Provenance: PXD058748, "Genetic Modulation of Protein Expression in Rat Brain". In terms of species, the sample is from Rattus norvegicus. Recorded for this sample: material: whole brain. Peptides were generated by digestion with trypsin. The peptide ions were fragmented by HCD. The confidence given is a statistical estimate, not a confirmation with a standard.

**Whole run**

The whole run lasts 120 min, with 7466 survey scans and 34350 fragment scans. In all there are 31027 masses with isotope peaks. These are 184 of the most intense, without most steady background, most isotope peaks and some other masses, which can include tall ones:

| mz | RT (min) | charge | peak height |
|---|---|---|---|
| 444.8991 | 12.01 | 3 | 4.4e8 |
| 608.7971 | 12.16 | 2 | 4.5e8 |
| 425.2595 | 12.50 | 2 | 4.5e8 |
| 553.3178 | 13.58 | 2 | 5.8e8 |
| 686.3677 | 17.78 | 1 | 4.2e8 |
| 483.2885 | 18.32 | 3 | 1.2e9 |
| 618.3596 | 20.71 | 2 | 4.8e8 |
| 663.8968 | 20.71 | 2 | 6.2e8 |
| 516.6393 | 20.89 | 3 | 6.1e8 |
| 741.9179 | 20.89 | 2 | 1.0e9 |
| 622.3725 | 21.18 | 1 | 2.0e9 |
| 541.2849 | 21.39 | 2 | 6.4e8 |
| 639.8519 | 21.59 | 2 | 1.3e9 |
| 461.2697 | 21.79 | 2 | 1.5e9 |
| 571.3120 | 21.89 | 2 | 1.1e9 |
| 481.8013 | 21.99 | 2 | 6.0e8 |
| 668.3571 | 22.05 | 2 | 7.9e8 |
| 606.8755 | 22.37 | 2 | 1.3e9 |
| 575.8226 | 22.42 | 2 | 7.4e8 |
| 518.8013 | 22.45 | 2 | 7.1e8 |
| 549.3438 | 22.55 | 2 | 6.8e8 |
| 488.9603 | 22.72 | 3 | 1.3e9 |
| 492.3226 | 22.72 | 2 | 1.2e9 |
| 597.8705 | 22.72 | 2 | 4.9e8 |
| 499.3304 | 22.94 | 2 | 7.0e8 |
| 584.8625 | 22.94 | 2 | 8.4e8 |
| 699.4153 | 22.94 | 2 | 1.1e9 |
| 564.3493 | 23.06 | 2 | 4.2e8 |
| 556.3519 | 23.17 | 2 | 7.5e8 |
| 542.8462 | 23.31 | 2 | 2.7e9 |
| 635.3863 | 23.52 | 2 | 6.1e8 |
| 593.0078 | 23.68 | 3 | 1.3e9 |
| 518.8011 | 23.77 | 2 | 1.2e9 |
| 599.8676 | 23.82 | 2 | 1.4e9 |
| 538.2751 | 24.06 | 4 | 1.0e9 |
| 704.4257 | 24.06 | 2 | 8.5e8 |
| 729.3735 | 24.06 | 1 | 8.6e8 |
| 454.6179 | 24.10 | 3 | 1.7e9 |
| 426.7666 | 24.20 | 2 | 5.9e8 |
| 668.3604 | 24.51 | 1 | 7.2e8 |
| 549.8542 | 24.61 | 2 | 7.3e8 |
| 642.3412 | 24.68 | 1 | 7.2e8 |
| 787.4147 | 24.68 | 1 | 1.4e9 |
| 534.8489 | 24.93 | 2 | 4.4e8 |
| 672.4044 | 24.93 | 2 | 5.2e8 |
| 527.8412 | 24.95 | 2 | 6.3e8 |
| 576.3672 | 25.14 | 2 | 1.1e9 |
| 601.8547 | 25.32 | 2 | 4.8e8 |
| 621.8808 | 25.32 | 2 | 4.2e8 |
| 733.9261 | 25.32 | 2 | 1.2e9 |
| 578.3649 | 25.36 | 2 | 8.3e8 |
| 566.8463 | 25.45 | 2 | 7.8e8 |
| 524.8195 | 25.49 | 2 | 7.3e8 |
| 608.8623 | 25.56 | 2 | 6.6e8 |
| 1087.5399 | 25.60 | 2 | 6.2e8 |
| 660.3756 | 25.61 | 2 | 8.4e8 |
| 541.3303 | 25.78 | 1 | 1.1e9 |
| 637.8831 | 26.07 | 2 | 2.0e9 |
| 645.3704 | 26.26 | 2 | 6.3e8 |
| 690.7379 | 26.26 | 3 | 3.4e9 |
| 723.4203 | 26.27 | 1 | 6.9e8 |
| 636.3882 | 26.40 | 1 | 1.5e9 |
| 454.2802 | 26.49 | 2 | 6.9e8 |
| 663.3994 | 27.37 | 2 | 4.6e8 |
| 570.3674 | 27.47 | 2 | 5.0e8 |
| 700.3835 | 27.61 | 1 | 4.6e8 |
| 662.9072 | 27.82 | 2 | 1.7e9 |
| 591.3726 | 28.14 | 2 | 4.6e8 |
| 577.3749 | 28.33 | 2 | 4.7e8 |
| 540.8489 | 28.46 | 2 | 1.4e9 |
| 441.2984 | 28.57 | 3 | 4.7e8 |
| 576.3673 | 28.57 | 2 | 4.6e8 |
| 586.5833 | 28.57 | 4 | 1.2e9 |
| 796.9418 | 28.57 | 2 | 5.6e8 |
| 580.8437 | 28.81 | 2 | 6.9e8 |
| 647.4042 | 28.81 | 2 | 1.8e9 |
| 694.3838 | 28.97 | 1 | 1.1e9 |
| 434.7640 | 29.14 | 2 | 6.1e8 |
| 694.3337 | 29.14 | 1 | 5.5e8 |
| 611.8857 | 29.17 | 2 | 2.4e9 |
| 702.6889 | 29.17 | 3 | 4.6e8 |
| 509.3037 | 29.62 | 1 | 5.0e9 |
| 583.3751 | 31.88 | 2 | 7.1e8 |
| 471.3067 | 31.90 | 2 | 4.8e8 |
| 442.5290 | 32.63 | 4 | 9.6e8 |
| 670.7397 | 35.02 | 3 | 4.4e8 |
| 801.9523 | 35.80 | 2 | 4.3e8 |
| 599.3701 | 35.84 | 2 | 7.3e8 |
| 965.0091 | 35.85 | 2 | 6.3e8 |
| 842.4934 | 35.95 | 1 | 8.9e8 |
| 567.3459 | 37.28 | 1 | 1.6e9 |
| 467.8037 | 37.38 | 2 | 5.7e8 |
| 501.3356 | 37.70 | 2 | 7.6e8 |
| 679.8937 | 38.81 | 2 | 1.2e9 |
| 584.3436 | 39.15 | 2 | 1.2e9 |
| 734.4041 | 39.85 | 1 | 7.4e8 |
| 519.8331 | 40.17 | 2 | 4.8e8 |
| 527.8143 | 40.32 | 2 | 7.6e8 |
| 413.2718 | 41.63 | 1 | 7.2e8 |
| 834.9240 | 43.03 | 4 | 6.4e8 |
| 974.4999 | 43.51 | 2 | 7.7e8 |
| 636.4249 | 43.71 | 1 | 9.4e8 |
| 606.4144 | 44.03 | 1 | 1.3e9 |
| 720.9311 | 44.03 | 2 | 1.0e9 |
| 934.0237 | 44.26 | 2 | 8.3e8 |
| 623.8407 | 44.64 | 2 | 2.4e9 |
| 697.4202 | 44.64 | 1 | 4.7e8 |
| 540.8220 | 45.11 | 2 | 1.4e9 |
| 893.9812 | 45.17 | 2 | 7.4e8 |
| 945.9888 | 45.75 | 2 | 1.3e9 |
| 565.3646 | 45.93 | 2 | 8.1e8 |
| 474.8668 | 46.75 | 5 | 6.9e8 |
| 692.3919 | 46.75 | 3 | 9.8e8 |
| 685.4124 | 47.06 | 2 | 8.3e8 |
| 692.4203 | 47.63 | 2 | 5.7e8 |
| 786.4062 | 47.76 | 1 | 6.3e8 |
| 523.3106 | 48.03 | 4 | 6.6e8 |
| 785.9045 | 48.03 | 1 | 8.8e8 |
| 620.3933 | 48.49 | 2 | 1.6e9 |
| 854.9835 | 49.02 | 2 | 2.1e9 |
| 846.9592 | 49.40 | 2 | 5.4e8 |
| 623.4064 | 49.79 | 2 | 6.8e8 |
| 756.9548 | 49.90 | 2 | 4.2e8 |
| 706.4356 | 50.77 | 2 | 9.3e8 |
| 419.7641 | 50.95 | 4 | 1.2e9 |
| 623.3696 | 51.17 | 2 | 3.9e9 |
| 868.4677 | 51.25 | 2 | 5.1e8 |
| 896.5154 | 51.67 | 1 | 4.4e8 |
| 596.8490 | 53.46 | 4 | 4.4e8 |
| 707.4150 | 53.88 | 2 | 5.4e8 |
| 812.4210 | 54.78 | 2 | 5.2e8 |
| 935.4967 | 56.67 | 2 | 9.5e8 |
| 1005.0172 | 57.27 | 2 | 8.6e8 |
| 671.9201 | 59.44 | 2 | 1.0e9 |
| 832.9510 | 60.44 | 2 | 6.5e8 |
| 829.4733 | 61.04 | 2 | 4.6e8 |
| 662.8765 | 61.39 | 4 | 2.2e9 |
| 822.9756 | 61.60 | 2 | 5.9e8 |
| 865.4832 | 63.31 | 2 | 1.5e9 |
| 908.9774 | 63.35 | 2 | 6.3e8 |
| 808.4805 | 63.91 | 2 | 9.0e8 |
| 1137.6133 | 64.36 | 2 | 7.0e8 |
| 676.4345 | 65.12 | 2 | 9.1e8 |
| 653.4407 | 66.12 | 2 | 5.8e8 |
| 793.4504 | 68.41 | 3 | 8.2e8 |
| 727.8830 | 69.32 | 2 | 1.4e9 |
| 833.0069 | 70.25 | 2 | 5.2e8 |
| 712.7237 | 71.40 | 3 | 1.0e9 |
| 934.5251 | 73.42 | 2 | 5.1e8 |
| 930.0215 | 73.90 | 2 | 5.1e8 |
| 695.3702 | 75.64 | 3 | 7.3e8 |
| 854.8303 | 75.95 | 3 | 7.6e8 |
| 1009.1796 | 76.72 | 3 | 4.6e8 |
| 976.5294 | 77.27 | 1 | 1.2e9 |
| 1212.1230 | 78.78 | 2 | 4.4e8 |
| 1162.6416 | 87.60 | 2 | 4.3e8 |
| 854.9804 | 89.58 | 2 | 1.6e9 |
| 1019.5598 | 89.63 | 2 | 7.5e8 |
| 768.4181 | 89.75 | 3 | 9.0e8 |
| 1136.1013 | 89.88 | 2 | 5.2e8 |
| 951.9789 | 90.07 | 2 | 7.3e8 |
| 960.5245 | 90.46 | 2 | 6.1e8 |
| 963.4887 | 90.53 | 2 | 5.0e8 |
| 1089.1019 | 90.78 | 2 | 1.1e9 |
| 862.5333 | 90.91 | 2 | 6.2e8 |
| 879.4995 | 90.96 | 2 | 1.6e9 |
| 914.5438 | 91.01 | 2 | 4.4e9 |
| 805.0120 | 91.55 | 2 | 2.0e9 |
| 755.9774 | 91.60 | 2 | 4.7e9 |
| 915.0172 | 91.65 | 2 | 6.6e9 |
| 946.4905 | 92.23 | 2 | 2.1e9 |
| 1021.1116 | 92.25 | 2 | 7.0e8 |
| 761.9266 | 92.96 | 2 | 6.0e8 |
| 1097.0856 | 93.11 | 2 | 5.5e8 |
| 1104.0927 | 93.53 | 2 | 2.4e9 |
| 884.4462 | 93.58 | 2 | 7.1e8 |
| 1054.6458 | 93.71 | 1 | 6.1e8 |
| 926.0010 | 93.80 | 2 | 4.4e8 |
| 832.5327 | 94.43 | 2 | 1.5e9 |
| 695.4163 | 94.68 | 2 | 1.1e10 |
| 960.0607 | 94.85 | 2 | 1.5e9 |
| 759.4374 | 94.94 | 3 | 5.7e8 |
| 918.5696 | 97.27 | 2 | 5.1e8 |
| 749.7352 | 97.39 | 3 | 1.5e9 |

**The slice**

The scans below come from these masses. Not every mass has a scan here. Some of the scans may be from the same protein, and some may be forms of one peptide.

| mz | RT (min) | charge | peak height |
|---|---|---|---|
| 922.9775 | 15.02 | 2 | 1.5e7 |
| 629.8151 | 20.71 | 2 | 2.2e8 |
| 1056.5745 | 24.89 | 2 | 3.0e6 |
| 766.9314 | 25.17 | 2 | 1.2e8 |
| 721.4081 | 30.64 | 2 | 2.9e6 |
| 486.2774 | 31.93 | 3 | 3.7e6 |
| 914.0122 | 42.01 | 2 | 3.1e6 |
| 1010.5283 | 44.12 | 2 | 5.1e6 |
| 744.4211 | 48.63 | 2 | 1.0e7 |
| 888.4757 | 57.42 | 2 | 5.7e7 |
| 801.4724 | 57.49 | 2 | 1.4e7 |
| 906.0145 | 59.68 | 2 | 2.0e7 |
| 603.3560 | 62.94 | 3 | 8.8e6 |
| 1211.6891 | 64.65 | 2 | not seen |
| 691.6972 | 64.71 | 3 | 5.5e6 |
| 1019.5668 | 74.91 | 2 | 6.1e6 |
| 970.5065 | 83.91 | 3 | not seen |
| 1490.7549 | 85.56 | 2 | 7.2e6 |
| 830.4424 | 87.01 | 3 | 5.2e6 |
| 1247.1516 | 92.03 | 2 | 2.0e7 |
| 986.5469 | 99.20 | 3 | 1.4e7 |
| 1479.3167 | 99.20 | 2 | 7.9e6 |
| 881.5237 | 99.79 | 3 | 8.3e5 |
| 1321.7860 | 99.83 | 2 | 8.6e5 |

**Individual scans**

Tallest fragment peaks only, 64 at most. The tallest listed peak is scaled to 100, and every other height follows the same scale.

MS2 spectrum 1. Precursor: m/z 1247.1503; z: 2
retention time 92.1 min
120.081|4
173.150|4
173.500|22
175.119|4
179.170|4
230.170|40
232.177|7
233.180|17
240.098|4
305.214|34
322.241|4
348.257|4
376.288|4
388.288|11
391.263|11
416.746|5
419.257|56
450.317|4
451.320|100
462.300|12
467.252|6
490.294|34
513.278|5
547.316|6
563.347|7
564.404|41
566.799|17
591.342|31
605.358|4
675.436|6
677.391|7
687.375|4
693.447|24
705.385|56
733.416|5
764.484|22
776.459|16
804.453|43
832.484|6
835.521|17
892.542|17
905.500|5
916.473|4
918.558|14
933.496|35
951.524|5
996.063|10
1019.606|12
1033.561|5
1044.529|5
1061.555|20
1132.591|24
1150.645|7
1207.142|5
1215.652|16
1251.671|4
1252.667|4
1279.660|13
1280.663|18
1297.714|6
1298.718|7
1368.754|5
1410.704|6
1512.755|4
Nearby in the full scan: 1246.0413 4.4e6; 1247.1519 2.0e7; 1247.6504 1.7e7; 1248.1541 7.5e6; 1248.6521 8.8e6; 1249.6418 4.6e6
Peak labels:
451.320  y1
564.404  y2
693.447  y3
764.484  y4
835.521  y5
419.257  b1
490.294  b2
591.342  b3
705.385  b4
804.453  b5
933.496  b6
1061.555  b7
1132.591  b8
1279.660  b9
1410.704  b10
675.436  y3-H2O
918.558  y6-CH4SO
1019.606  y7-CH4SO
1150.645  y8-CH4SO
1297.714  y9-CH4SO
1368.754  y10-CH4SO
687.375  b4-H2O
916.473  b6-NH3
1044.529  b7-NH3
391.263  a1
462.300  a2
563.347  a3
677.391  a4
776.459  a5
905.500  a6
1033.561  a7
1251.671  a9
120.081  imm(F)
305.214  tag ion
1252.667  a9 iso1
1280.663  b9 iso1
1298.718  y9-CH4SO iso1
Candidates:
1) [+304.2071]-NATNVEQAFMTM[+15.9949]AAEIK[+304.2071] [0.85]
2) [+304.2071]-NATNVEQAFM[+15.9949]TMAAEIK[+304.2071] [0.10]
From: Ras-related protein Rab-1B (Rab1b, P10536)

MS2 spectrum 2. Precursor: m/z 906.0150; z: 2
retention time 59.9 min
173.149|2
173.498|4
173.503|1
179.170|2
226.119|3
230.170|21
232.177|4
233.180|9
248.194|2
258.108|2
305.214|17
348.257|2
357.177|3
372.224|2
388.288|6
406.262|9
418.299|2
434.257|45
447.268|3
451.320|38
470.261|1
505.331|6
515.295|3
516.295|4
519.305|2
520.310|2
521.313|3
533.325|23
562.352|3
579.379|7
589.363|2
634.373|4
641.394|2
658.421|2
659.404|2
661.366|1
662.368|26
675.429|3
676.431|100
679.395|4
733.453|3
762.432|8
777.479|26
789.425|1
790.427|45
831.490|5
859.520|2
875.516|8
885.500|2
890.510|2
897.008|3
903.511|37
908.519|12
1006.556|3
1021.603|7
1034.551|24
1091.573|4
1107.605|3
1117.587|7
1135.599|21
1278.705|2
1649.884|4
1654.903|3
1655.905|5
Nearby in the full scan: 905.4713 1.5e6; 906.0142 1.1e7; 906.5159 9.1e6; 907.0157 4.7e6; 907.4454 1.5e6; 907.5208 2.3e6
Peak labels:
451.320  y1
579.379  y2
676.431  y3
777.479  y4
908.519  y5
1021.603  y6
1278.705  y8
434.257  b1
533.325  b2
662.368  b3
790.427  b4
903.511  b5
1034.551  b6
1135.599  b7
562.352  y2-NH3
658.421  y3-H2O
659.404  y3-NH3
890.510  y5-H2O
885.500  b5-H2O
1117.587  b7-H2O
406.262  a1
505.331  a2
634.373  a3
762.432  a4
875.516  a5
1006.556  a6
1107.605  a7
897.008  p-H2O++
226.119  internal-PQ
258.108  internal-EQ
357.177  internal-VEQ
470.261  internal-VEQL
305.214  tag ion
Candidates:
1) [+304.2071]-EVEQLMTPQK[+304.2071] [0.99]
From: Fatty-acid amide hydrolase 1 (Faah, P97612)

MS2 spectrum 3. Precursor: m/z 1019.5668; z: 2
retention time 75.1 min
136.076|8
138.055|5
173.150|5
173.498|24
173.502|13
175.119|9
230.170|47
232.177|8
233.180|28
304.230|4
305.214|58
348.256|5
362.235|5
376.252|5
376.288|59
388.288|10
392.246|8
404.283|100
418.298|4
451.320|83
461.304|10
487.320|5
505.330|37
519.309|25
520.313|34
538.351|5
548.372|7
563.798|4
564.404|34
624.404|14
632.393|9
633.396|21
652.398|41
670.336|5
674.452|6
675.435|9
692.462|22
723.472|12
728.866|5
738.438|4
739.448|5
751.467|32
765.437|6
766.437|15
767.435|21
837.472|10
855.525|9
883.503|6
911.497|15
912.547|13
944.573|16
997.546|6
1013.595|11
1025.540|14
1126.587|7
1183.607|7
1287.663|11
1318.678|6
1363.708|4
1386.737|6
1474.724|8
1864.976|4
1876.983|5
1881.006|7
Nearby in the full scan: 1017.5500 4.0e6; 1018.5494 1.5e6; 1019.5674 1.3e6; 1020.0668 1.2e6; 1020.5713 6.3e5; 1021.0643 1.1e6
Peak labels:
451.320  y1
564.404  y2
692.462  y3
855.525  y4
912.547  y5
1013.595  y6
1287.663  y8
1386.737  y9
404.283  b1
505.330  b2
652.398  b3
751.467  b4
911.497  b5
1025.540  b6
1126.587  b7
1183.607  b8
1474.724  b10
674.452  y3-H2O
675.435  y3-NH3
487.320  b2-H2O
376.288  a1
624.404  a3
723.472  a4
883.503  a5
997.546  a6
136.076  imm(Y)
305.214  tag ion
Candidates:
1) [+304.2071]-VTFVC[+57.0215]NTGYQLK[+304.2071] [0.99]
From: Complement component receptor 1-like protein (Cr1l, Q63135)

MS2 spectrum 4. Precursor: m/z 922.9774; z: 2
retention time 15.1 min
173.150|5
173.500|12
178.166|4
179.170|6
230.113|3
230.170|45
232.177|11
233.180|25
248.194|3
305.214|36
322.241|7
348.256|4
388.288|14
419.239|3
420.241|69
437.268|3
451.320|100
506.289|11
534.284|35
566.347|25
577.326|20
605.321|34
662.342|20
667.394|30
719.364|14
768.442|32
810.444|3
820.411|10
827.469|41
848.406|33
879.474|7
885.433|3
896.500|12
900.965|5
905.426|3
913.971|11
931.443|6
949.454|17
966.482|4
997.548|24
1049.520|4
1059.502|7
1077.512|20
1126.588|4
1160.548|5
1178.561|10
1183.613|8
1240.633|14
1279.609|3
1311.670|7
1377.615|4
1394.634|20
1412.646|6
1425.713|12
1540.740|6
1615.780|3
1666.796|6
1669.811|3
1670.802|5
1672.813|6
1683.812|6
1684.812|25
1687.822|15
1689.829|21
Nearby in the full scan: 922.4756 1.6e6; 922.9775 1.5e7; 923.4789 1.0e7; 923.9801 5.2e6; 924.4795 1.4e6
Peak labels:
451.320  y1
566.347  y2
667.394  y3
768.442  y4
896.500  y5
997.548  y6
1126.588  y7
1183.613  y8
1240.633  y9
1311.670  y10
1425.713  y11
420.241  b1
534.284  b2
605.321  b3
662.342  b4
719.364  b5
848.406  b6
949.454  b7
1077.512  b8
1178.561  b9
1279.609  b10
1394.634  b11
879.474  y5-NH3
931.443  b7-H2O
1059.502  b8-H2O
1160.548  b9-H2O
1377.615  b11-NH3
506.289  a2
577.326  a3
820.411  a6
1049.520  a8
913.971  p-H2O++
230.113  internal-TQ
305.214  tag ion
Candidates:
1) [+304.2071]-DNAGGETQTTDK[+304.2071] [0.99]
From: Podoplanin (Pdpn, Q64294)

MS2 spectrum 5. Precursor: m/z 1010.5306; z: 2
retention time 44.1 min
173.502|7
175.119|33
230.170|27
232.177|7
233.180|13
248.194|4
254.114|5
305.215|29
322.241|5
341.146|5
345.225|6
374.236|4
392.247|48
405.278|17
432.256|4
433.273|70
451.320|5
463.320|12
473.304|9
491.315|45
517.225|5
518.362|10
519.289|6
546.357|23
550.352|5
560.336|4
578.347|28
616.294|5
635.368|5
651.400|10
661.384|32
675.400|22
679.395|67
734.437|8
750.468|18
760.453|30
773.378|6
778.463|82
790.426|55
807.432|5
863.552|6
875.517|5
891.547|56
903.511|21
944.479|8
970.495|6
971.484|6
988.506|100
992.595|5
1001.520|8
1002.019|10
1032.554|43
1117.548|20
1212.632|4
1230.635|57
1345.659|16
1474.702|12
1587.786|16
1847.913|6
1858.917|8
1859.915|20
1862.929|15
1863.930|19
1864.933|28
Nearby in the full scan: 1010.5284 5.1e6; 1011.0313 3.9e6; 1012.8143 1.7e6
Peak labels:
175.119  y1
345.225  y3
432.256  y4
519.289  y5
988.506  y10
1117.548  y11
1345.659  y13
1474.702  y14
1587.786  y15
433.273  b1
546.357  b2
675.400  b3
790.426  b4
903.511  b5
1032.554  b6
773.378  y8-NH3
970.495  y10-H2O
971.484  y10-NH3
405.278  a1
518.362  a2
875.517  a5
1001.520  p-H2O++
1002.019  p-NH3++
517.225  internal-PSSSSA
305.215  tag ion
Candidates:
1) [+304.2071]-QLEDIEPTPSSSSAVR [0.99]
From: WD repeat-containing protein 70 (Wdr70, Q5EB92)

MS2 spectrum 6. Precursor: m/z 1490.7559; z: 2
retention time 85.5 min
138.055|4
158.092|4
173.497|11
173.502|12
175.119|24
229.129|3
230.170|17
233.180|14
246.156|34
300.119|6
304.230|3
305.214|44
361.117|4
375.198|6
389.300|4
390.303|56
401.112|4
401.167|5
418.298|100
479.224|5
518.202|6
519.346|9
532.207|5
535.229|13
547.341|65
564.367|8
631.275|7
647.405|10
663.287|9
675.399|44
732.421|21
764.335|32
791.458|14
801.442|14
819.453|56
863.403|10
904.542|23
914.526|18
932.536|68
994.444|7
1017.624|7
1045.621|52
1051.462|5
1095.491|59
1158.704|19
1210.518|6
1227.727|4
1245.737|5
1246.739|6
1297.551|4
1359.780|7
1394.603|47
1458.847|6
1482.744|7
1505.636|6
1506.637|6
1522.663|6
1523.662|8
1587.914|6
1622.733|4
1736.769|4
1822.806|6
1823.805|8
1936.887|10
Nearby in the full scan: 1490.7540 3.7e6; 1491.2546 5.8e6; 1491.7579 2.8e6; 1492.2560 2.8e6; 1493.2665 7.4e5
Peak labels:
175.119  y1
246.156  y2
375.198  y3
535.229  y4
663.287  y5
764.335  y6
863.403  y7
994.444  y8
1095.491  y9
1210.518  y10
1297.551  y11
1394.603  y12
1522.663  y13
1822.806  y16
418.298  b1
547.341  b2
675.399  b3
732.421  b4
819.453  b5
932.536  b6
1045.621  b7
1158.704  b8
1245.737  b9
1359.780  b10
1458.847  b11
158.092  y1-NH3
229.129  y2-NH3
518.202  y4-NH3
1505.636  y13-NH3
801.442  b5-H2O
914.526  b6-H2O
1227.727  b9-H2O
390.303  a1
519.346  a2
647.405  a3
791.458  a5
904.542  a6
1017.624  a7
300.119  internal-PSD
361.117  internal-C[+57.0215]EA
401.167  internal-PSDT
532.207  internal-PSDTM
631.275  internal-PSDTMV
305.214  tag ion
1246.739  b9 iso1
1506.637  y13-NH3 iso1
1523.662  y13 iso1
1823.805  y16 iso1
Candidates:
1) [+304.2071]-IEQGSLILSNVQPSDTMVTQC[+57.0215]EAR [0.99]
From: Neural cell adhesion molecule L1 (L1cam, Q05695)

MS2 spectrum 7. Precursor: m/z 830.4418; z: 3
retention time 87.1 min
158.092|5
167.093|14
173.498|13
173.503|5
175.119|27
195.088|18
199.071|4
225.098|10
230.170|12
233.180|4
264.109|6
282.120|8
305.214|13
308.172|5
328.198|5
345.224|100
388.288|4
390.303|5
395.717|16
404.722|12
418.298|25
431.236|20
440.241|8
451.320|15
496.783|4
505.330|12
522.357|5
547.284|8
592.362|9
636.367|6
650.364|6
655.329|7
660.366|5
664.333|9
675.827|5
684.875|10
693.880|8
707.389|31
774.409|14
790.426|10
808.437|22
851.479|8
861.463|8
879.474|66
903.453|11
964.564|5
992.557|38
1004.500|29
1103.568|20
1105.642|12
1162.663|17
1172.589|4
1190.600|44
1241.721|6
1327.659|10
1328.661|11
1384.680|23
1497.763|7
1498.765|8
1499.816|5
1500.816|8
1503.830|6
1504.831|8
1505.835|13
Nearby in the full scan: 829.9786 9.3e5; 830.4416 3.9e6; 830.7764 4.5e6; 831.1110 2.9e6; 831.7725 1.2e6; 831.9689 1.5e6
Peak labels:
175.119  y1
345.224  y3
547.284  y5
660.366  y6
774.409  y7
903.453  y8
1004.500  y9
1103.568  y10
1190.600  y11
1327.659  y12
664.333  y12++
1384.680  y13
1497.763  y14
418.298  b1
505.330  b2
592.362  b3
707.389  b4
808.437  b5
879.474  b6
992.557  b7
1105.642  b8
1162.663  b9
650.364  b10++
693.880  b11++
158.092  y1-NH3
328.198  y3-NH3
1172.589  y11-H2O
655.329  y12-H2O++
790.426  b5-H2O
861.463  b6-H2O
684.875  b11-H2O++
390.303  a1
851.479  a6
964.564  a7
167.093  internal-GH-CO
195.088  internal-GH
225.098  internal-HS
264.109  internal-GHS-H2O
282.120  internal-GHS
308.172  internal-LGH
305.214  tag ion
1328.661  y12 iso1
1498.765  y14 iso1
Candidates:
1) [+304.2071]-LSSDTALLGHSVTENLSDGLR [0.99]
From: ATP-binding cassette sub-family B member 10, mitochondrial (Abcb10, Q5FVL8)

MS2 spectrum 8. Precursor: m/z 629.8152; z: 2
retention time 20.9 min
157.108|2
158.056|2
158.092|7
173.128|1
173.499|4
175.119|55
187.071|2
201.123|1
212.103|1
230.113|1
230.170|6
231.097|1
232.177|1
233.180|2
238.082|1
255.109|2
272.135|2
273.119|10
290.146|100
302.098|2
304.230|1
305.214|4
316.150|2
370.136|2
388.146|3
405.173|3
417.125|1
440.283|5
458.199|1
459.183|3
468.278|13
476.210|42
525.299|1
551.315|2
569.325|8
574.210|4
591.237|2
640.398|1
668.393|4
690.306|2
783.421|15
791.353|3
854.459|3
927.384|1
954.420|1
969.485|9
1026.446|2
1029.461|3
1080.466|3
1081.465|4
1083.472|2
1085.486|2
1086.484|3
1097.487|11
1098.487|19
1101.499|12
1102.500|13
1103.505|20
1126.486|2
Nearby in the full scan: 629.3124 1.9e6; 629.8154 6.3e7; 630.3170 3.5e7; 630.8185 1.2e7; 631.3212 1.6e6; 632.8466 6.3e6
Peak labels:
175.119  y1
290.146  y2
405.173  y3
476.210  y4
591.237  y5
690.306  y6
791.353  y7
468.278  b1
569.325  b2
668.393  b3
783.421  b4
854.459  b5
969.485  b6
157.108  y1-H2O
158.092  y1-NH3
272.135  y2-H2O
273.119  y2-NH3
388.146  y3-NH3
458.199  y4-H2O
459.183  y4-NH3
574.210  y5-NH3
551.315  b2-H2O
440.283  a1
640.398  a3
173.128  internal-TV-CO
187.071  internal-DA
201.123  internal-TV
302.098  internal-DAD
316.150  internal-TVD
417.125  internal-DADD
305.214  tag ion
Candidates:
1) [+304.2071]-YTVDADDR [0.99]
From: Basigin (Bsg, P26453)

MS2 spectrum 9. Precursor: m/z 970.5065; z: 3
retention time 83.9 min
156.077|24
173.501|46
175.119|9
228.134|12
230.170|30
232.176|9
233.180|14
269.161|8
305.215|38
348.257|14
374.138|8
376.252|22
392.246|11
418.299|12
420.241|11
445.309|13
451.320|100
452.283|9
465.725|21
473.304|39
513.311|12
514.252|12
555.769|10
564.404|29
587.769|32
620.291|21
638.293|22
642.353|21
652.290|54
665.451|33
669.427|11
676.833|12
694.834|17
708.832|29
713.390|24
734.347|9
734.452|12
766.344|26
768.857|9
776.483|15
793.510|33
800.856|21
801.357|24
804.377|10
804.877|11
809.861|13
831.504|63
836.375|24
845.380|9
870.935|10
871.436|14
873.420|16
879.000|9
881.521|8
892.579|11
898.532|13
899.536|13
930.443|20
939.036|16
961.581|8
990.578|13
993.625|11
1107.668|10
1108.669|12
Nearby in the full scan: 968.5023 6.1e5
Peak labels:
451.320  y1
564.404  y2
665.451  y3
793.510  y4
892.579  y5
993.625  y6
1107.668  y7
376.252  b1
513.311  b2
642.353  b3
713.390  b4
873.420  b5
930.443  b6
465.725  b6++
514.252  b7++
587.769  b8++
652.290  b9++
708.832  b10++
766.344  b11++
809.861  b12++
845.380  b13++
776.483  y4-NH3
800.856  b12-H2O++
836.375  b13-H2O++
348.257  a1
228.134  internal-LN
374.138  internal-PM[+15.9949]E
305.215  tag ion
801.357  b12-H2O++ iso1
1108.669  y7 iso1
Candidates:
1) [+304.2071]-AHEAC[+57.0215]GPM[+15.9949]EIDSALNTVQTLK[+304.2071] [0.99]
From: Talin 2 (Tln2, D3ZA84)

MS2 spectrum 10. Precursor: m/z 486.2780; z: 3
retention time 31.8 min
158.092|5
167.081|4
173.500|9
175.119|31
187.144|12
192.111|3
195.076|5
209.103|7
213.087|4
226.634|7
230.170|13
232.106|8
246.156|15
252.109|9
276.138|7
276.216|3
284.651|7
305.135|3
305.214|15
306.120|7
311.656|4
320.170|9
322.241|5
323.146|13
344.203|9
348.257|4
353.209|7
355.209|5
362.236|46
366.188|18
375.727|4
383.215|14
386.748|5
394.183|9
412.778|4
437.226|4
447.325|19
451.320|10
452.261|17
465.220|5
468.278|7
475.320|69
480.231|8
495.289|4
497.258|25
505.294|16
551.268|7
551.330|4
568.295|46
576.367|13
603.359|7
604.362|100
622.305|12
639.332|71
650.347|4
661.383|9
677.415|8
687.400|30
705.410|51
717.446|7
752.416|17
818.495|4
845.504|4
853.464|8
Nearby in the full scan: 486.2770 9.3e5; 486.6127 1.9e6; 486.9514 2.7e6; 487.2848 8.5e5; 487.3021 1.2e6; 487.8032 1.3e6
Peak labels:
175.119  y1
246.156  y2
383.215  y3
192.111  y3++
497.258  y4
568.295  y5
284.651  y5++
639.332  y6
320.170  y6++
752.416  y7
853.464  y8
362.236  b1
475.320  b2
604.362  b3
705.410  b4
818.495  b5
158.092  y1-NH3
366.188  y3-NH3
480.231  y4-NH3
551.268  y5-NH3
276.138  y5-NH3++
622.305  y6-NH3
311.656  y6-NH3++
687.400  b4-H2O
447.325  a2
576.367  a3
677.415  a4
209.103  internal-HA
252.109  internal-NH
323.146  internal-ANH
394.183  internal-AANH
305.214  tag ion
Candidates:
1) [+304.2071]-GLETLAANHAR [0.99]
From: Tyrosine--tRNA ligase, mitochondrial (Yars2, Q5I0L3)

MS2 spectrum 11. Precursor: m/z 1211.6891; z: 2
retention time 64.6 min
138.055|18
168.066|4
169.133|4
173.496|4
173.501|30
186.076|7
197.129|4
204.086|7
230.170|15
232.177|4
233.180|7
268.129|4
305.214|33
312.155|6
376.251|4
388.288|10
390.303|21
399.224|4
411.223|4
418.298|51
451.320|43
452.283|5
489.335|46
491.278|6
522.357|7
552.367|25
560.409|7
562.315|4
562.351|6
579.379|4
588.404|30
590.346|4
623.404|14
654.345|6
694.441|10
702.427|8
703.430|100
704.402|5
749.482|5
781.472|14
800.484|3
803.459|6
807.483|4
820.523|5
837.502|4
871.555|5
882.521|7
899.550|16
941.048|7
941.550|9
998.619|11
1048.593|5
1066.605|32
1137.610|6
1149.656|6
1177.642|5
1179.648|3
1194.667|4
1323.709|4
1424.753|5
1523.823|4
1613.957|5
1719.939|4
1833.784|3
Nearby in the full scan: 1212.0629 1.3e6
Peak labels:
451.320  y1
552.367  y2
623.404  y3
694.441  y4
781.472  y5
882.521  y6
1066.605  y8
1194.667  y9
1323.709  y10
1424.753  y11
1523.823  y12
1719.939  y14
418.298  b1
489.335  b2
588.404  b3
703.430  b4
800.484  b5
899.550  b6
998.619  b7
1048.593  y8-H2O
1177.642  y9-NH3
390.303  a1
560.409  a3
871.555  a6
169.133  internal-PV-CO
197.129  internal-PV
312.155  internal-VDP
411.223  internal-VDPV
654.345  internal-PVVTEQ
305.214  tag ion
Candidates:
1) [+304.2071]-IAVDPVVTEQPSTSAATK[+304.2071] [0.99]
From: Pleckstrin homology domain interacting protein (Phip, F1M3B3)

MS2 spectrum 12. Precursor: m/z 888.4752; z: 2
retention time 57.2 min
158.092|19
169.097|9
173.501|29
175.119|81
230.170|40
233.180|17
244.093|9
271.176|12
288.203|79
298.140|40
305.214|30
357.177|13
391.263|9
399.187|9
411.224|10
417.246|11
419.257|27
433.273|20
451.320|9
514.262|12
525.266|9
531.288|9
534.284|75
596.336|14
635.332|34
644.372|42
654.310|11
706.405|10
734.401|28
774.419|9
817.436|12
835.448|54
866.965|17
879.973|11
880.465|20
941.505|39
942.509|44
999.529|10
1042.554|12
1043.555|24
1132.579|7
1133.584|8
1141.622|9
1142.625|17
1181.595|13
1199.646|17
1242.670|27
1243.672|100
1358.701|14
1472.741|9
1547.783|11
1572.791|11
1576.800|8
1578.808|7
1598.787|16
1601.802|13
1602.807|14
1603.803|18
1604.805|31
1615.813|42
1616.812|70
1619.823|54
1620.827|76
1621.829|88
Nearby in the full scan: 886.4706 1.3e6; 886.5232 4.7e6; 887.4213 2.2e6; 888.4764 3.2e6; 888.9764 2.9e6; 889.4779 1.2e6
Peak labels:
175.119  y1
288.203  y2
417.246  y3
531.288  y4
644.372  y5
941.505  y8
1042.554  y9
1141.622  y10
1242.670  y11
419.257  b1
534.284  b2
635.332  b3
734.401  b4
835.448  b5
1132.579  b8
158.092  y1-NH3
271.176  y2-NH3
514.262  y4-NH3
817.436  b5-H2O
391.263  a1
706.405  a4
298.140  internal-PAE
357.177  internal-ELN
399.187  internal-TPAE
411.224  internal-PAEL
525.266  internal-PAELN
654.310  internal-PAELNE
305.214  tag ion
942.509  y8 iso1
1133.584  b8 iso1
Candidates:
1) [+304.2071]-NDTVTPAELNELR [0.99]
From: Phosphatidylinositol 4-kinase alpha (Pi4ka, O08662)

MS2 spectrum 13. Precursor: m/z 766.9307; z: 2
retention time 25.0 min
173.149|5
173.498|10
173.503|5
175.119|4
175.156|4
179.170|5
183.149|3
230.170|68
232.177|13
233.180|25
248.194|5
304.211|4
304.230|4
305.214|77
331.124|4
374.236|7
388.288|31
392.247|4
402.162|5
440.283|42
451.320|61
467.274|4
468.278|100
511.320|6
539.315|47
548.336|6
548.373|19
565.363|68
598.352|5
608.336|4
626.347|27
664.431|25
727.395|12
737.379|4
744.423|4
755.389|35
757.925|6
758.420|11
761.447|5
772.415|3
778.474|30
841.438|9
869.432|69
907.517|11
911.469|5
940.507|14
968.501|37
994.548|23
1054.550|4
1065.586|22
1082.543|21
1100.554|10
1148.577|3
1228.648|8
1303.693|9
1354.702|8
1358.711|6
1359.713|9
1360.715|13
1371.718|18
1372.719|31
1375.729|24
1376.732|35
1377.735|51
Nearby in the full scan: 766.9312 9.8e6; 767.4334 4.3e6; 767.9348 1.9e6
Peak labels:
451.320  y1
565.363  y2
664.431  y3
778.474  y4
907.517  y5
994.548  y6
1065.586  y7
468.278  b1
539.315  b2
626.347  b3
755.389  b4
869.432  b5
968.501  b6
1082.543  b7
548.336  y2-NH3
761.447  y4-NH3
608.336  b3-H2O
737.379  b4-H2O
440.283  a1
511.320  a2
598.352  a3
727.395  a4
841.438  a5
940.507  a6
1054.550  a7
757.925  p-H2O++
758.420  p-NH3++
331.124  internal-SEN
402.162  internal-ASEN
305.214  tag ion
Candidates:
1) [+304.2071]-YASENVNK[+304.2071] [0.99]
From: Ras-related protein Rab-1B (Rab1b, P10536) (or a close relative)

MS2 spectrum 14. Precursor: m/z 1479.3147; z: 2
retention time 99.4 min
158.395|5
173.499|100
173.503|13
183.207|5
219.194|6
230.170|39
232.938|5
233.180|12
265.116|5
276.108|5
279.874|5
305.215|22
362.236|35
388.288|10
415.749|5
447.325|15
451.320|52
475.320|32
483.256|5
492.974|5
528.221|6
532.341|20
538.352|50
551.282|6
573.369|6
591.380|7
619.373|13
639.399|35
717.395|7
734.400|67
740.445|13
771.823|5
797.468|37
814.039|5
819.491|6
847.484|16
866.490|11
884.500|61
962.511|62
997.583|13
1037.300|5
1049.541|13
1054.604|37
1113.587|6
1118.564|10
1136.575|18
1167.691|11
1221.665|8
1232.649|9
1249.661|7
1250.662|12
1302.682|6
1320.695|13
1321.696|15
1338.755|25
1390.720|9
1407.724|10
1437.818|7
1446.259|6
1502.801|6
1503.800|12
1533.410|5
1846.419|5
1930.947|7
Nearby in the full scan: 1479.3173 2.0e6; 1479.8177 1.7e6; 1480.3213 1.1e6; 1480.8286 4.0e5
Peak labels:
451.320  y1
538.352  y2
639.399  y3
740.445  y4
797.468  y5
884.500  y6
997.583  y7
1054.604  y8
1167.691  y9
1338.755  y11
1437.818  y12
362.236  b1
475.320  b2
532.341  b3
619.373  b4
734.400  b5
847.484  b6
962.511  b7
1049.541  b8
1136.575  b9
1249.661  b10
1320.695  b11
1407.724  b12
866.490  y6-H2O
1118.564  b9-H2O
1302.682  b11-H2O
1502.801  b13-H2O
447.325  a2
591.380  a4
819.491  a6
1221.665  a10
305.215  tag ion
1321.696  b11 iso1
Candidates:
1) [+304.2071]-GLGSDLDSSLASLVGNLGISGTTSK[+304.2071] [0.99]
From: Clathrin coat assembly protein AP180 (Snap91, Q05140)

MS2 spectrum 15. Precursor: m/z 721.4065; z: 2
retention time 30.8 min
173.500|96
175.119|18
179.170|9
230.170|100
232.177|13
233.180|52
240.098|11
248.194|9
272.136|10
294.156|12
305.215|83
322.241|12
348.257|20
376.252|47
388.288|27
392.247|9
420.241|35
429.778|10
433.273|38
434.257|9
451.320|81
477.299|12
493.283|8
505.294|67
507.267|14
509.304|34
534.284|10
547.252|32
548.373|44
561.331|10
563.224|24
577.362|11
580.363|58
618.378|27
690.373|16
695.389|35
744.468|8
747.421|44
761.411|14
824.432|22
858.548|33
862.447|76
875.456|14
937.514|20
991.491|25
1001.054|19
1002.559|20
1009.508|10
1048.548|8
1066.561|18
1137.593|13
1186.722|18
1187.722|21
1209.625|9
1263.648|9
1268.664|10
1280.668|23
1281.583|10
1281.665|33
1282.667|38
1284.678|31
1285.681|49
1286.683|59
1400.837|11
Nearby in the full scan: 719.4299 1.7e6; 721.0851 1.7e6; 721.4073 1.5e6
Peak labels:
451.320  y1
580.363  y2
695.389  y3
824.432  y4
937.514  y5
1066.561  y6
376.252  b1
505.294  b2
618.378  b3
747.421  b4
862.447  b5
991.491  b6
1048.548  y6-H2O
348.257  a1
477.299  a2
305.215  tag ion
Candidates:
1) [+304.2071]-AELEDEK[+304.2071] [0.99]
From: Neuronal pentraxin-2 (Nptx2, P97738)

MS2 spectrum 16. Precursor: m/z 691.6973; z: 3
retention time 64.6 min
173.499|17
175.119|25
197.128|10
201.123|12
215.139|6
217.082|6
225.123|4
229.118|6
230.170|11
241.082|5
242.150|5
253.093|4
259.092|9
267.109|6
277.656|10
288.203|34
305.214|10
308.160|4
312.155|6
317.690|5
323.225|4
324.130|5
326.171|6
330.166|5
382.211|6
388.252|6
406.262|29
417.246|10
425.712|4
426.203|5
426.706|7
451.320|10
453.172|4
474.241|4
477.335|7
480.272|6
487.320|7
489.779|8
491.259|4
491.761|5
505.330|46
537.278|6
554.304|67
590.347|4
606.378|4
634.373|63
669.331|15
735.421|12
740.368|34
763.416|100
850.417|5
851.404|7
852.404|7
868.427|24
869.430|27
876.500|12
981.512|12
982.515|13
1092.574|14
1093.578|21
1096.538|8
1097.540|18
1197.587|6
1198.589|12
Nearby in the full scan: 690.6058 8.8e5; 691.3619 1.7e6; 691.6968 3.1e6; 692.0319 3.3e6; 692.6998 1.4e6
Peak labels:
175.119  y1
288.203  y2
417.246  y3
554.304  y4
277.656  y4++
669.331  y5
740.368  y6
868.427  y7
981.512  y8
491.259  y8++
1096.538  y9
1197.587  y10
406.262  b1
505.330  b2
634.373  b3
763.416  b4
876.500  b5
1092.574  b7
537.278  y4-NH3
850.417  y7-H2O
851.404  y7-NH3
425.712  y7-H2O++
426.203  y7-NH3++
487.320  b2-H2O
477.335  a2
606.378  a3
735.421  a4
197.128  internal-LT-H2O
201.123  internal-VE-CO
215.139  internal-LT
217.082  internal-TD
229.118  internal-VE
241.082  internal-EE-H2O
242.150  internal-LQ
253.093  internal-DH
259.092  internal-EE
267.109  internal-HE
312.155  internal-LTD-H2O
324.130  internal-ADH
330.166  internal-LTD
453.172  internal-ADHE
305.214  tag ion
491.761  y8++ iso1
852.404  y7-NH3 iso1
982.515  y8 iso1
Candidates:
1) [+304.2071]-TVEELTDLQADHELR [0.99]
From: Cilia- and flagella-associated protein 418 (Cfap418, Q6AY71)

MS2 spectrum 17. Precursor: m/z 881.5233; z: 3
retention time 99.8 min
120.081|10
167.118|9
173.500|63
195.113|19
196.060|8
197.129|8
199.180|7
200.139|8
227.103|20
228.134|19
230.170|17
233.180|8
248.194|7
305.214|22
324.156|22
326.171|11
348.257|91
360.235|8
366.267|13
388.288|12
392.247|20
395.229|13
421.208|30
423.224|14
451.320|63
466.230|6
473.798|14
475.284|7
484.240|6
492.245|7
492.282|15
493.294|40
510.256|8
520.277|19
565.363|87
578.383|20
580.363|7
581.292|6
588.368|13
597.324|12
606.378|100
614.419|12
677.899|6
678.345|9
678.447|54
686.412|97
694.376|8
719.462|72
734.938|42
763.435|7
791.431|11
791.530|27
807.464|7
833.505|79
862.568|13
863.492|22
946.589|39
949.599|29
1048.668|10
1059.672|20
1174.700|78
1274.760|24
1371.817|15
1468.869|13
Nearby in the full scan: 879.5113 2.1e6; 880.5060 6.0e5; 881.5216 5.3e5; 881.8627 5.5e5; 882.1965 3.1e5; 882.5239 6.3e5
Peak labels:
451.320  y1
565.363  y2
678.447  y3
791.530  y4
862.568  y5
949.599  y6
1048.668  y7
1274.760  y9
1371.817  y10
686.412  y10++
1468.869  y11
734.938  y11++
392.247  b1
493.294  b2
606.378  b3
719.462  b4
833.505  b5
946.589  b6
1059.672  b7
1174.700  b8
677.899  y10-NH3++
475.284  b2-H2O
588.368  b3-H2O
578.383  a3
167.118  internal-PP-CO
195.113  internal-PP
200.139  internal-IN-CO
227.103  internal-PE
228.134  internal-IN
324.156  internal-PPE
326.171  internal-LDP
421.208  internal-PPPE
423.224  internal-LDPP
484.240  internal-PEVSA
510.256  internal-PPEVS
520.277  internal-PPPEV
581.292  internal-PPEVSA
597.324  internal-PEVSAL
305.214  tag ion
Candidates:
1) [+304.2071]-STIINLLDPPPEVSALINK[+304.2071] [0.99]
From: Phosphatidylinositol 4-kinase alpha (Pi4ka, O08662)

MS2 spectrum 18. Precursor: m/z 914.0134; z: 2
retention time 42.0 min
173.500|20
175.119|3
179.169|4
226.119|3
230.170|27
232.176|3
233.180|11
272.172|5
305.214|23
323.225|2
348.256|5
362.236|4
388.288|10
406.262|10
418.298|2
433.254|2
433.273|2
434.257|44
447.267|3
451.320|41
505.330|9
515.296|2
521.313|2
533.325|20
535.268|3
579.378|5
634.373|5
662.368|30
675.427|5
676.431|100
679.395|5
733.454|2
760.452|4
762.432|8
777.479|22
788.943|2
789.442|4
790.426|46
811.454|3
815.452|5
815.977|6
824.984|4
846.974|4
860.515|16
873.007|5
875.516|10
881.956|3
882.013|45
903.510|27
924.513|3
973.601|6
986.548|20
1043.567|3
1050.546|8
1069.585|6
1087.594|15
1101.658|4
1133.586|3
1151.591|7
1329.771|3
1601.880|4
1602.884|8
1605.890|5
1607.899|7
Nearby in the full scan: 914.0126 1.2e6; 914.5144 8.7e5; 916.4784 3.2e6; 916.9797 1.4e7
Against scan 2, the neutral mass is about 16.00 Da heavier. Recurring here: that scan's b2, b3, b4, b5, y1, y2, y3 and y4. Shifted by that mass: that scan's b6 to 1050.546, b7 to 1151.591, y5 to 924.513.
Peak labels:
451.320  y1
579.378  y2
676.431  y3
777.479  y4
924.513  y5
434.257  b1
533.325  b2
662.368  b3
790.426  b4
903.510  b5
1050.546  b6
1151.591  b7
760.452  y4-NH3
860.515  y5-CH4SO
973.601  y6-CH4SO
1101.658  y7-CH4SO
1329.771  y9-CH4SO
986.548  b6-CH4SO
1087.594  b7-CH4SO
1133.586  b7-H2O
406.262  a1
505.330  a2
634.373  a3
762.432  a4
875.516  a5
882.013  p-CH4SO++
226.119  internal-PQ
305.214  tag ion
Candidates:
1) [+304.2071]-EVEQLM[+15.9949]TPQK[+304.2071] [0.99]
From: Fatty-acid amide hydrolase 1 (Faah, P97612)

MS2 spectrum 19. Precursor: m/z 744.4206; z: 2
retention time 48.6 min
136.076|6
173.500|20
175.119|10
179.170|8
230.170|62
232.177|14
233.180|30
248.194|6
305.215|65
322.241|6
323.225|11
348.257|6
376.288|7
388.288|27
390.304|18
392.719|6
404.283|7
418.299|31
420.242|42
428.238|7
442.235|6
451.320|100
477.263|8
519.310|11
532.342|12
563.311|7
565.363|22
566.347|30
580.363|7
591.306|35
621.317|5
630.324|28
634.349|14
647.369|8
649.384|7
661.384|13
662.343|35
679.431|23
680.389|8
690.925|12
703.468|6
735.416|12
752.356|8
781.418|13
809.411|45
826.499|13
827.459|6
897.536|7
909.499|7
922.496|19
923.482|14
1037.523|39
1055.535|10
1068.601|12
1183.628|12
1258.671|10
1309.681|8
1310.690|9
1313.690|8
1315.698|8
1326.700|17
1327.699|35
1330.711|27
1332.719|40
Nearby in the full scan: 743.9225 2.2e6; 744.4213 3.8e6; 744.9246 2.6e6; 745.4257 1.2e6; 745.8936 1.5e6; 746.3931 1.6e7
Peak labels:
451.320  y1
566.347  y2
679.431  y3
826.499  y4
897.536  y5
1068.601  y7
420.242  b1
477.263  b2
591.306  b3
662.343  b4
809.411  b5
922.496  b6
1037.523  b7
563.311  a3
634.349  a4
781.418  a5
735.416  p-H2O++
305.215  tag ion
Candidates:
1) [+304.2071]-DGNAFLDK[+304.2071] [0.99]
From: Integrator complex subunit 9 (Ints9, A0A8I6A9P4)

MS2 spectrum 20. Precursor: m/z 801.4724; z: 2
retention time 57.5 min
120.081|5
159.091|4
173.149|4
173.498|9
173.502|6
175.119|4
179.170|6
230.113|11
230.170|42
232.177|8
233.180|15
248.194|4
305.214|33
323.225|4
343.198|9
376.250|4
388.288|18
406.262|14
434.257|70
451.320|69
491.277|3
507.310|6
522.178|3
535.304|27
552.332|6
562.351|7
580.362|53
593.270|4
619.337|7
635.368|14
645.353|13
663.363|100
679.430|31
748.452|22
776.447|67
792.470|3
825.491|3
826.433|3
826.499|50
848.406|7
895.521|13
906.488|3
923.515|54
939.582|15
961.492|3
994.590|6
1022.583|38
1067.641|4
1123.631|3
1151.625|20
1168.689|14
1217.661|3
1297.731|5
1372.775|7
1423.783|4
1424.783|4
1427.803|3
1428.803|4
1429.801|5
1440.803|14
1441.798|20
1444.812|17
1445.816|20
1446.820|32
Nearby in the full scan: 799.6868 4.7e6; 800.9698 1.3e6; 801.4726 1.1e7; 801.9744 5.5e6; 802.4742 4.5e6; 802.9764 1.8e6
Peak labels:
451.320  y1
580.362  y2
679.430  y3
826.499  y4
939.582  y5
1067.641  y6
1168.689  y7
434.257  b1
535.304  b2
663.363  b3
776.447  b4
923.515  b5
1022.583  b6
1151.625  b7
562.351  y2-H2O
645.353  b3-H2O
906.488  b5-NH3
406.262  a1
507.310  a2
635.368  a3
748.452  a4
895.521  a5
994.590  a6
1123.631  a7
792.470  p-H2O++
230.113  internal-TQ
343.198  internal-TQI
120.081  imm(F)
305.214  tag ion
Candidates:
1) [+304.2071]-ETQIFVEK[+304.2071] [0.99]
From: RNA binding motif protein 26 (Rbm26, D3ZRC3)

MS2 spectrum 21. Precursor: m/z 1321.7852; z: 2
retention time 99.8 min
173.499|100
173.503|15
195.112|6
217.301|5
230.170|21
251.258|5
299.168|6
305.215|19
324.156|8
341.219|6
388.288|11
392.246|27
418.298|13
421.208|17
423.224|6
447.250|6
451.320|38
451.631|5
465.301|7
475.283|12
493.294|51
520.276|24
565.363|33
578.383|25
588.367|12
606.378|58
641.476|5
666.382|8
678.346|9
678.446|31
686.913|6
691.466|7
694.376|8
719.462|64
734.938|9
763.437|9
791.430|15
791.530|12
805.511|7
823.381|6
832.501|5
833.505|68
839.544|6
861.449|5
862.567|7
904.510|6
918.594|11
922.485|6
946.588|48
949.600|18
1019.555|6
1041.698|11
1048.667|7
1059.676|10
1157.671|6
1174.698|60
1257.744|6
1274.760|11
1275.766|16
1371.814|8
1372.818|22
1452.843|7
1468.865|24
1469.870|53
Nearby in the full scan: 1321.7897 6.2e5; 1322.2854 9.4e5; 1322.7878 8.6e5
Same neutral mass as scan 17, at another charge and at about the same time. Shared peaks include that scan's y4, y5, y6, y7, y9, y10, y11 and y11++.
Peak labels:
451.320  y1
565.363  y2
678.446  y3
791.530  y4
862.567  y5
949.600  y6
1048.667  y7
1274.760  y9
1371.814  y10
1468.865  y11
734.938  y11++
392.246  b1
493.294  b2
606.378  b3
719.462  b4
833.505  b5
946.588  b6
1059.676  b7
1174.698  b8
1257.744  y9-NH3
475.283  b2-H2O
588.367  b3-H2O
1157.671  b8-NH3
465.301  a2
578.383  a3
691.466  a4
805.511  a5
918.594  a6
195.112  internal-PP
324.156  internal-PPE
341.219  internal-IIN
421.208  internal-PPPE
423.224  internal-LDPP
520.276  internal-PPPEV
305.215  tag ion
1275.766  y9 iso1
Candidates:
1) [+304.2071]-STIINLLDPPPEVSALINK[+304.2071] [0.99]
From: Phosphatidylinositol 4-kinase alpha (Pi4ka, O08662)

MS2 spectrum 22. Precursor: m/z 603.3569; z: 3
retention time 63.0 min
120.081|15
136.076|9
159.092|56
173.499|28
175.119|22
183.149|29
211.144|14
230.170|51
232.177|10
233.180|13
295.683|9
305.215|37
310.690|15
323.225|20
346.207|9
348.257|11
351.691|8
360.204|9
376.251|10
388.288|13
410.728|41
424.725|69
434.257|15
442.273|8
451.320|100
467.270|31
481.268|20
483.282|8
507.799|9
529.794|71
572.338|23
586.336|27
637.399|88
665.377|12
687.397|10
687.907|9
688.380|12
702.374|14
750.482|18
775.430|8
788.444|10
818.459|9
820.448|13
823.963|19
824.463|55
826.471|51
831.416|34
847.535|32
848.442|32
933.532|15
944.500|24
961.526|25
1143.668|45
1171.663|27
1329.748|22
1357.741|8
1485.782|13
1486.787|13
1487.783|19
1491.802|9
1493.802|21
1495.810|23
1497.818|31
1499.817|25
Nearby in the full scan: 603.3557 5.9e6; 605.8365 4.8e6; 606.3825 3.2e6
Peak labels:
451.320  y1
637.399  y2
750.482  y3
847.535  y4
687.907  y8++
434.257  b1
295.683  b2++
360.204  b3++
848.442  b4
424.725  b4++
961.526  b5
481.268  b5++
529.794  b6++
1171.663  b7
586.336  b7++
1357.741  b8
310.690  y2-NH3++
702.374  b3-NH3
351.691  b3-NH3++
831.416  b4-NH3
944.500  b5-NH3
820.448  a4
933.532  a5
1143.668  a7
1329.748  a8
183.149  internal-LP-CO
211.144  internal-LP
159.092  imm(W)
305.215  tag ion
Candidates:
1) [+304.2071]-EREELPIWK[+304.2071] [0.99]
From: Putative pre-mRNA-splicing factor ATP-dependent RNA helicase DHX32 (Dhx32, A6HX39)

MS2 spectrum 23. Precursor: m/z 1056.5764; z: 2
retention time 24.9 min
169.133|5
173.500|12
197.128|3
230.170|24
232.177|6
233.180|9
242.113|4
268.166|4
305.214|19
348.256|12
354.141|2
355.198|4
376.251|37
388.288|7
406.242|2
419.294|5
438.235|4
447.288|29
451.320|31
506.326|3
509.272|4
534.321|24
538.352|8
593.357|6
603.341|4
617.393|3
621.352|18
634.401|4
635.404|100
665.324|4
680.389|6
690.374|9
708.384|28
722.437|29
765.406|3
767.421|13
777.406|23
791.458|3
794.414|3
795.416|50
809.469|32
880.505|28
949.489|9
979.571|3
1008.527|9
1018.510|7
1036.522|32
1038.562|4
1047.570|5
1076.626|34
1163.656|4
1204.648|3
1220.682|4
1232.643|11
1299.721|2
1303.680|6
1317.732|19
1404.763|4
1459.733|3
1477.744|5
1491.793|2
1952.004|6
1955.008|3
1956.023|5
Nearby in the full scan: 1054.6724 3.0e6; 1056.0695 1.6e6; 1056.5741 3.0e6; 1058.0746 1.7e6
Peak labels:
451.320  y1
538.352  y2
635.404  y3
722.437  y4
809.469  y5
880.505  y6
979.571  y7
1076.626  y8
1163.656  y9
1220.682  y10
1317.732  y11
1404.763  y12
1491.793  y13
376.251  b1
447.288  b2
534.321  b3
621.352  b4
708.384  b5
795.416  b6
949.489  b8
1036.522  b9
1232.643  b11
1303.680  b12
1477.744  b14
617.393  y3-H2O
791.458  y5-H2O
1299.721  y11-H2O
603.341  b4-H2O
690.374  b5-H2O
777.406  b6-H2O
1018.510  b9-H2O
1459.733  b14-H2O
348.256  a1
419.294  a2
506.326  a3
593.357  a4
680.389  a5
767.421  a6
1008.527  a9
1204.648  a11
1047.570  p-H2O++
169.133  internal-PV-CO
197.128  internal-PV
242.113  internal-SPG
268.166  internal-PVA
355.198  internal-SPVA
438.235  internal-PGSPV
509.272  internal-PGSPVA
305.214  tag ion
Candidates:
1) [+304.2071]-AASSSSPGSPVASSPSK[+304.2071] [0.99]
From: Golgi brefeldin A resistant guanine nucleotide exchange factor 1 (Gbf1, A0ABK0LGF9)

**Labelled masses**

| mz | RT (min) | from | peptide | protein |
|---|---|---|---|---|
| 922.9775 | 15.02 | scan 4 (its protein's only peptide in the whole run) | [+304.2071]-DNAGGETQTTDK[+304.2071] | Pdpn (rests on one peptide) |
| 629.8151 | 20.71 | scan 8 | [+304.2071]-YTVDADDR | Bsg |
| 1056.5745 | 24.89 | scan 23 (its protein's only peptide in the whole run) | [+304.2071]-AASSSSPGSPVASSPSK[+304.2071] | Gbf1 (rests on one peptide) |
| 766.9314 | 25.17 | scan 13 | [+304.2071]-YASENVNK[+304.2071] | Rab1b (or a close relative) |
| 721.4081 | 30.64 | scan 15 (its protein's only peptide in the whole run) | [+304.2071]-AELEDEK[+304.2071] | Nptx2 (rests on one peptide) |
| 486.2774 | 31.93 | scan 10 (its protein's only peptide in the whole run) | [+304.2071]-GLETLAANHAR | Yars2 (rests on one peptide) |
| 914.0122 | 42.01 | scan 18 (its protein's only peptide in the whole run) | [+304.2071]-EVEQLM[+15.9949]TPQK[+304.2071] | Faah (rests on one peptide) |
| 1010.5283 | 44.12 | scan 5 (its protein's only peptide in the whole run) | [+304.2071]-QLEDIEPTPSSSSAVR | Wdr70 (rests on one peptide) |
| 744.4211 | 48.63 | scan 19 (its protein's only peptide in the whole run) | [+304.2071]-DGNAFLDK[+304.2071] | Ints9 (rests on one peptide) |
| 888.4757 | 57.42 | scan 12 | [+304.2071]-NDTVTPAELNELR | Pi4ka |
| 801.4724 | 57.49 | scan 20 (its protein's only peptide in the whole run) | [+304.2071]-ETQIFVEK[+304.2071] | Rbm26 (rests on one peptide) |
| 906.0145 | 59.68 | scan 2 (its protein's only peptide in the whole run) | [+304.2071]-EVEQLMTPQK[+304.2071] | Faah (rests on one peptide) |
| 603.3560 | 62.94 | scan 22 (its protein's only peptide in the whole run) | [+304.2071]-EREELPIWK[+304.2071] | Dhx32 (rests on one peptide) |
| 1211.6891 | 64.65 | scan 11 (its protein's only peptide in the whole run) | [+304.2071]-IAVDPVVTEQPSTSAATK[+304.2071] | Phip (rests on one peptide) |
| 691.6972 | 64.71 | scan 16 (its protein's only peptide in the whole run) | [+304.2071]-TVEELTDLQADHELR | Cfap418 (rests on one peptide) |
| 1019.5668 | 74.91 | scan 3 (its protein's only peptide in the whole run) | [+304.2071]-VTFVC[+57.0215]NTGYQLK[+304.2071] | Cr1l (rests on one peptide) |
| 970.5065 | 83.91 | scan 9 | [+304.2071]-AHEAC[+57.0215]GPM[+15.9949]EIDSALNTVQTLK[+304.2071] | Tln2 |
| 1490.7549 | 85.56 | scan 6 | [+304.2071]-IEQGSLILSNVQPSDTMVTQC[+57.0215]EAR | L1cam |
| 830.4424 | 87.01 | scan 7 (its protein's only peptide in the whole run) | [+304.2071]-LSSDTALLGHSVTENLSDGLR | Abcb10 (rests on one peptide) |
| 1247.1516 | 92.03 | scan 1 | [+304.2071]-NATNVEQAFMTM[+15.9949]AAEIK[+304.2071] (site uncertain) | Rab1b |
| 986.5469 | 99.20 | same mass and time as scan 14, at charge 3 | [+304.2071]-GLGSDLDSSLASLVGNLGISGTTSK[+304.2071] | Snap91 |
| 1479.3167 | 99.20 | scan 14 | [+304.2071]-GLGSDLDSSLASLVGNLGISGTTSK[+304.2071] | Snap91 |
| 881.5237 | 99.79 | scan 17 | [+304.2071]-STIINLLDPPPEVSALINK[+304.2071] | Pi4ka |
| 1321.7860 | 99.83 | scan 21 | [+304.2071]-STIINLLDPPPEVSALINK[+304.2071] | Pi4ka |

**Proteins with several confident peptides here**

- Scans 1 and 13: 2 peptides of Ras-related protein Rab-1B (Rab1b, P10536). These scans cover residues 109-116 and 154-170 of its 201 residues. 1 of the peptides could also come from a close relative.
- Scans 12, 17 and 21: 2 peptides of Phosphatidylinositol 4-kinase alpha (Pi4ka, O08662). These scans cover residues 847-878 of its 2096 residues.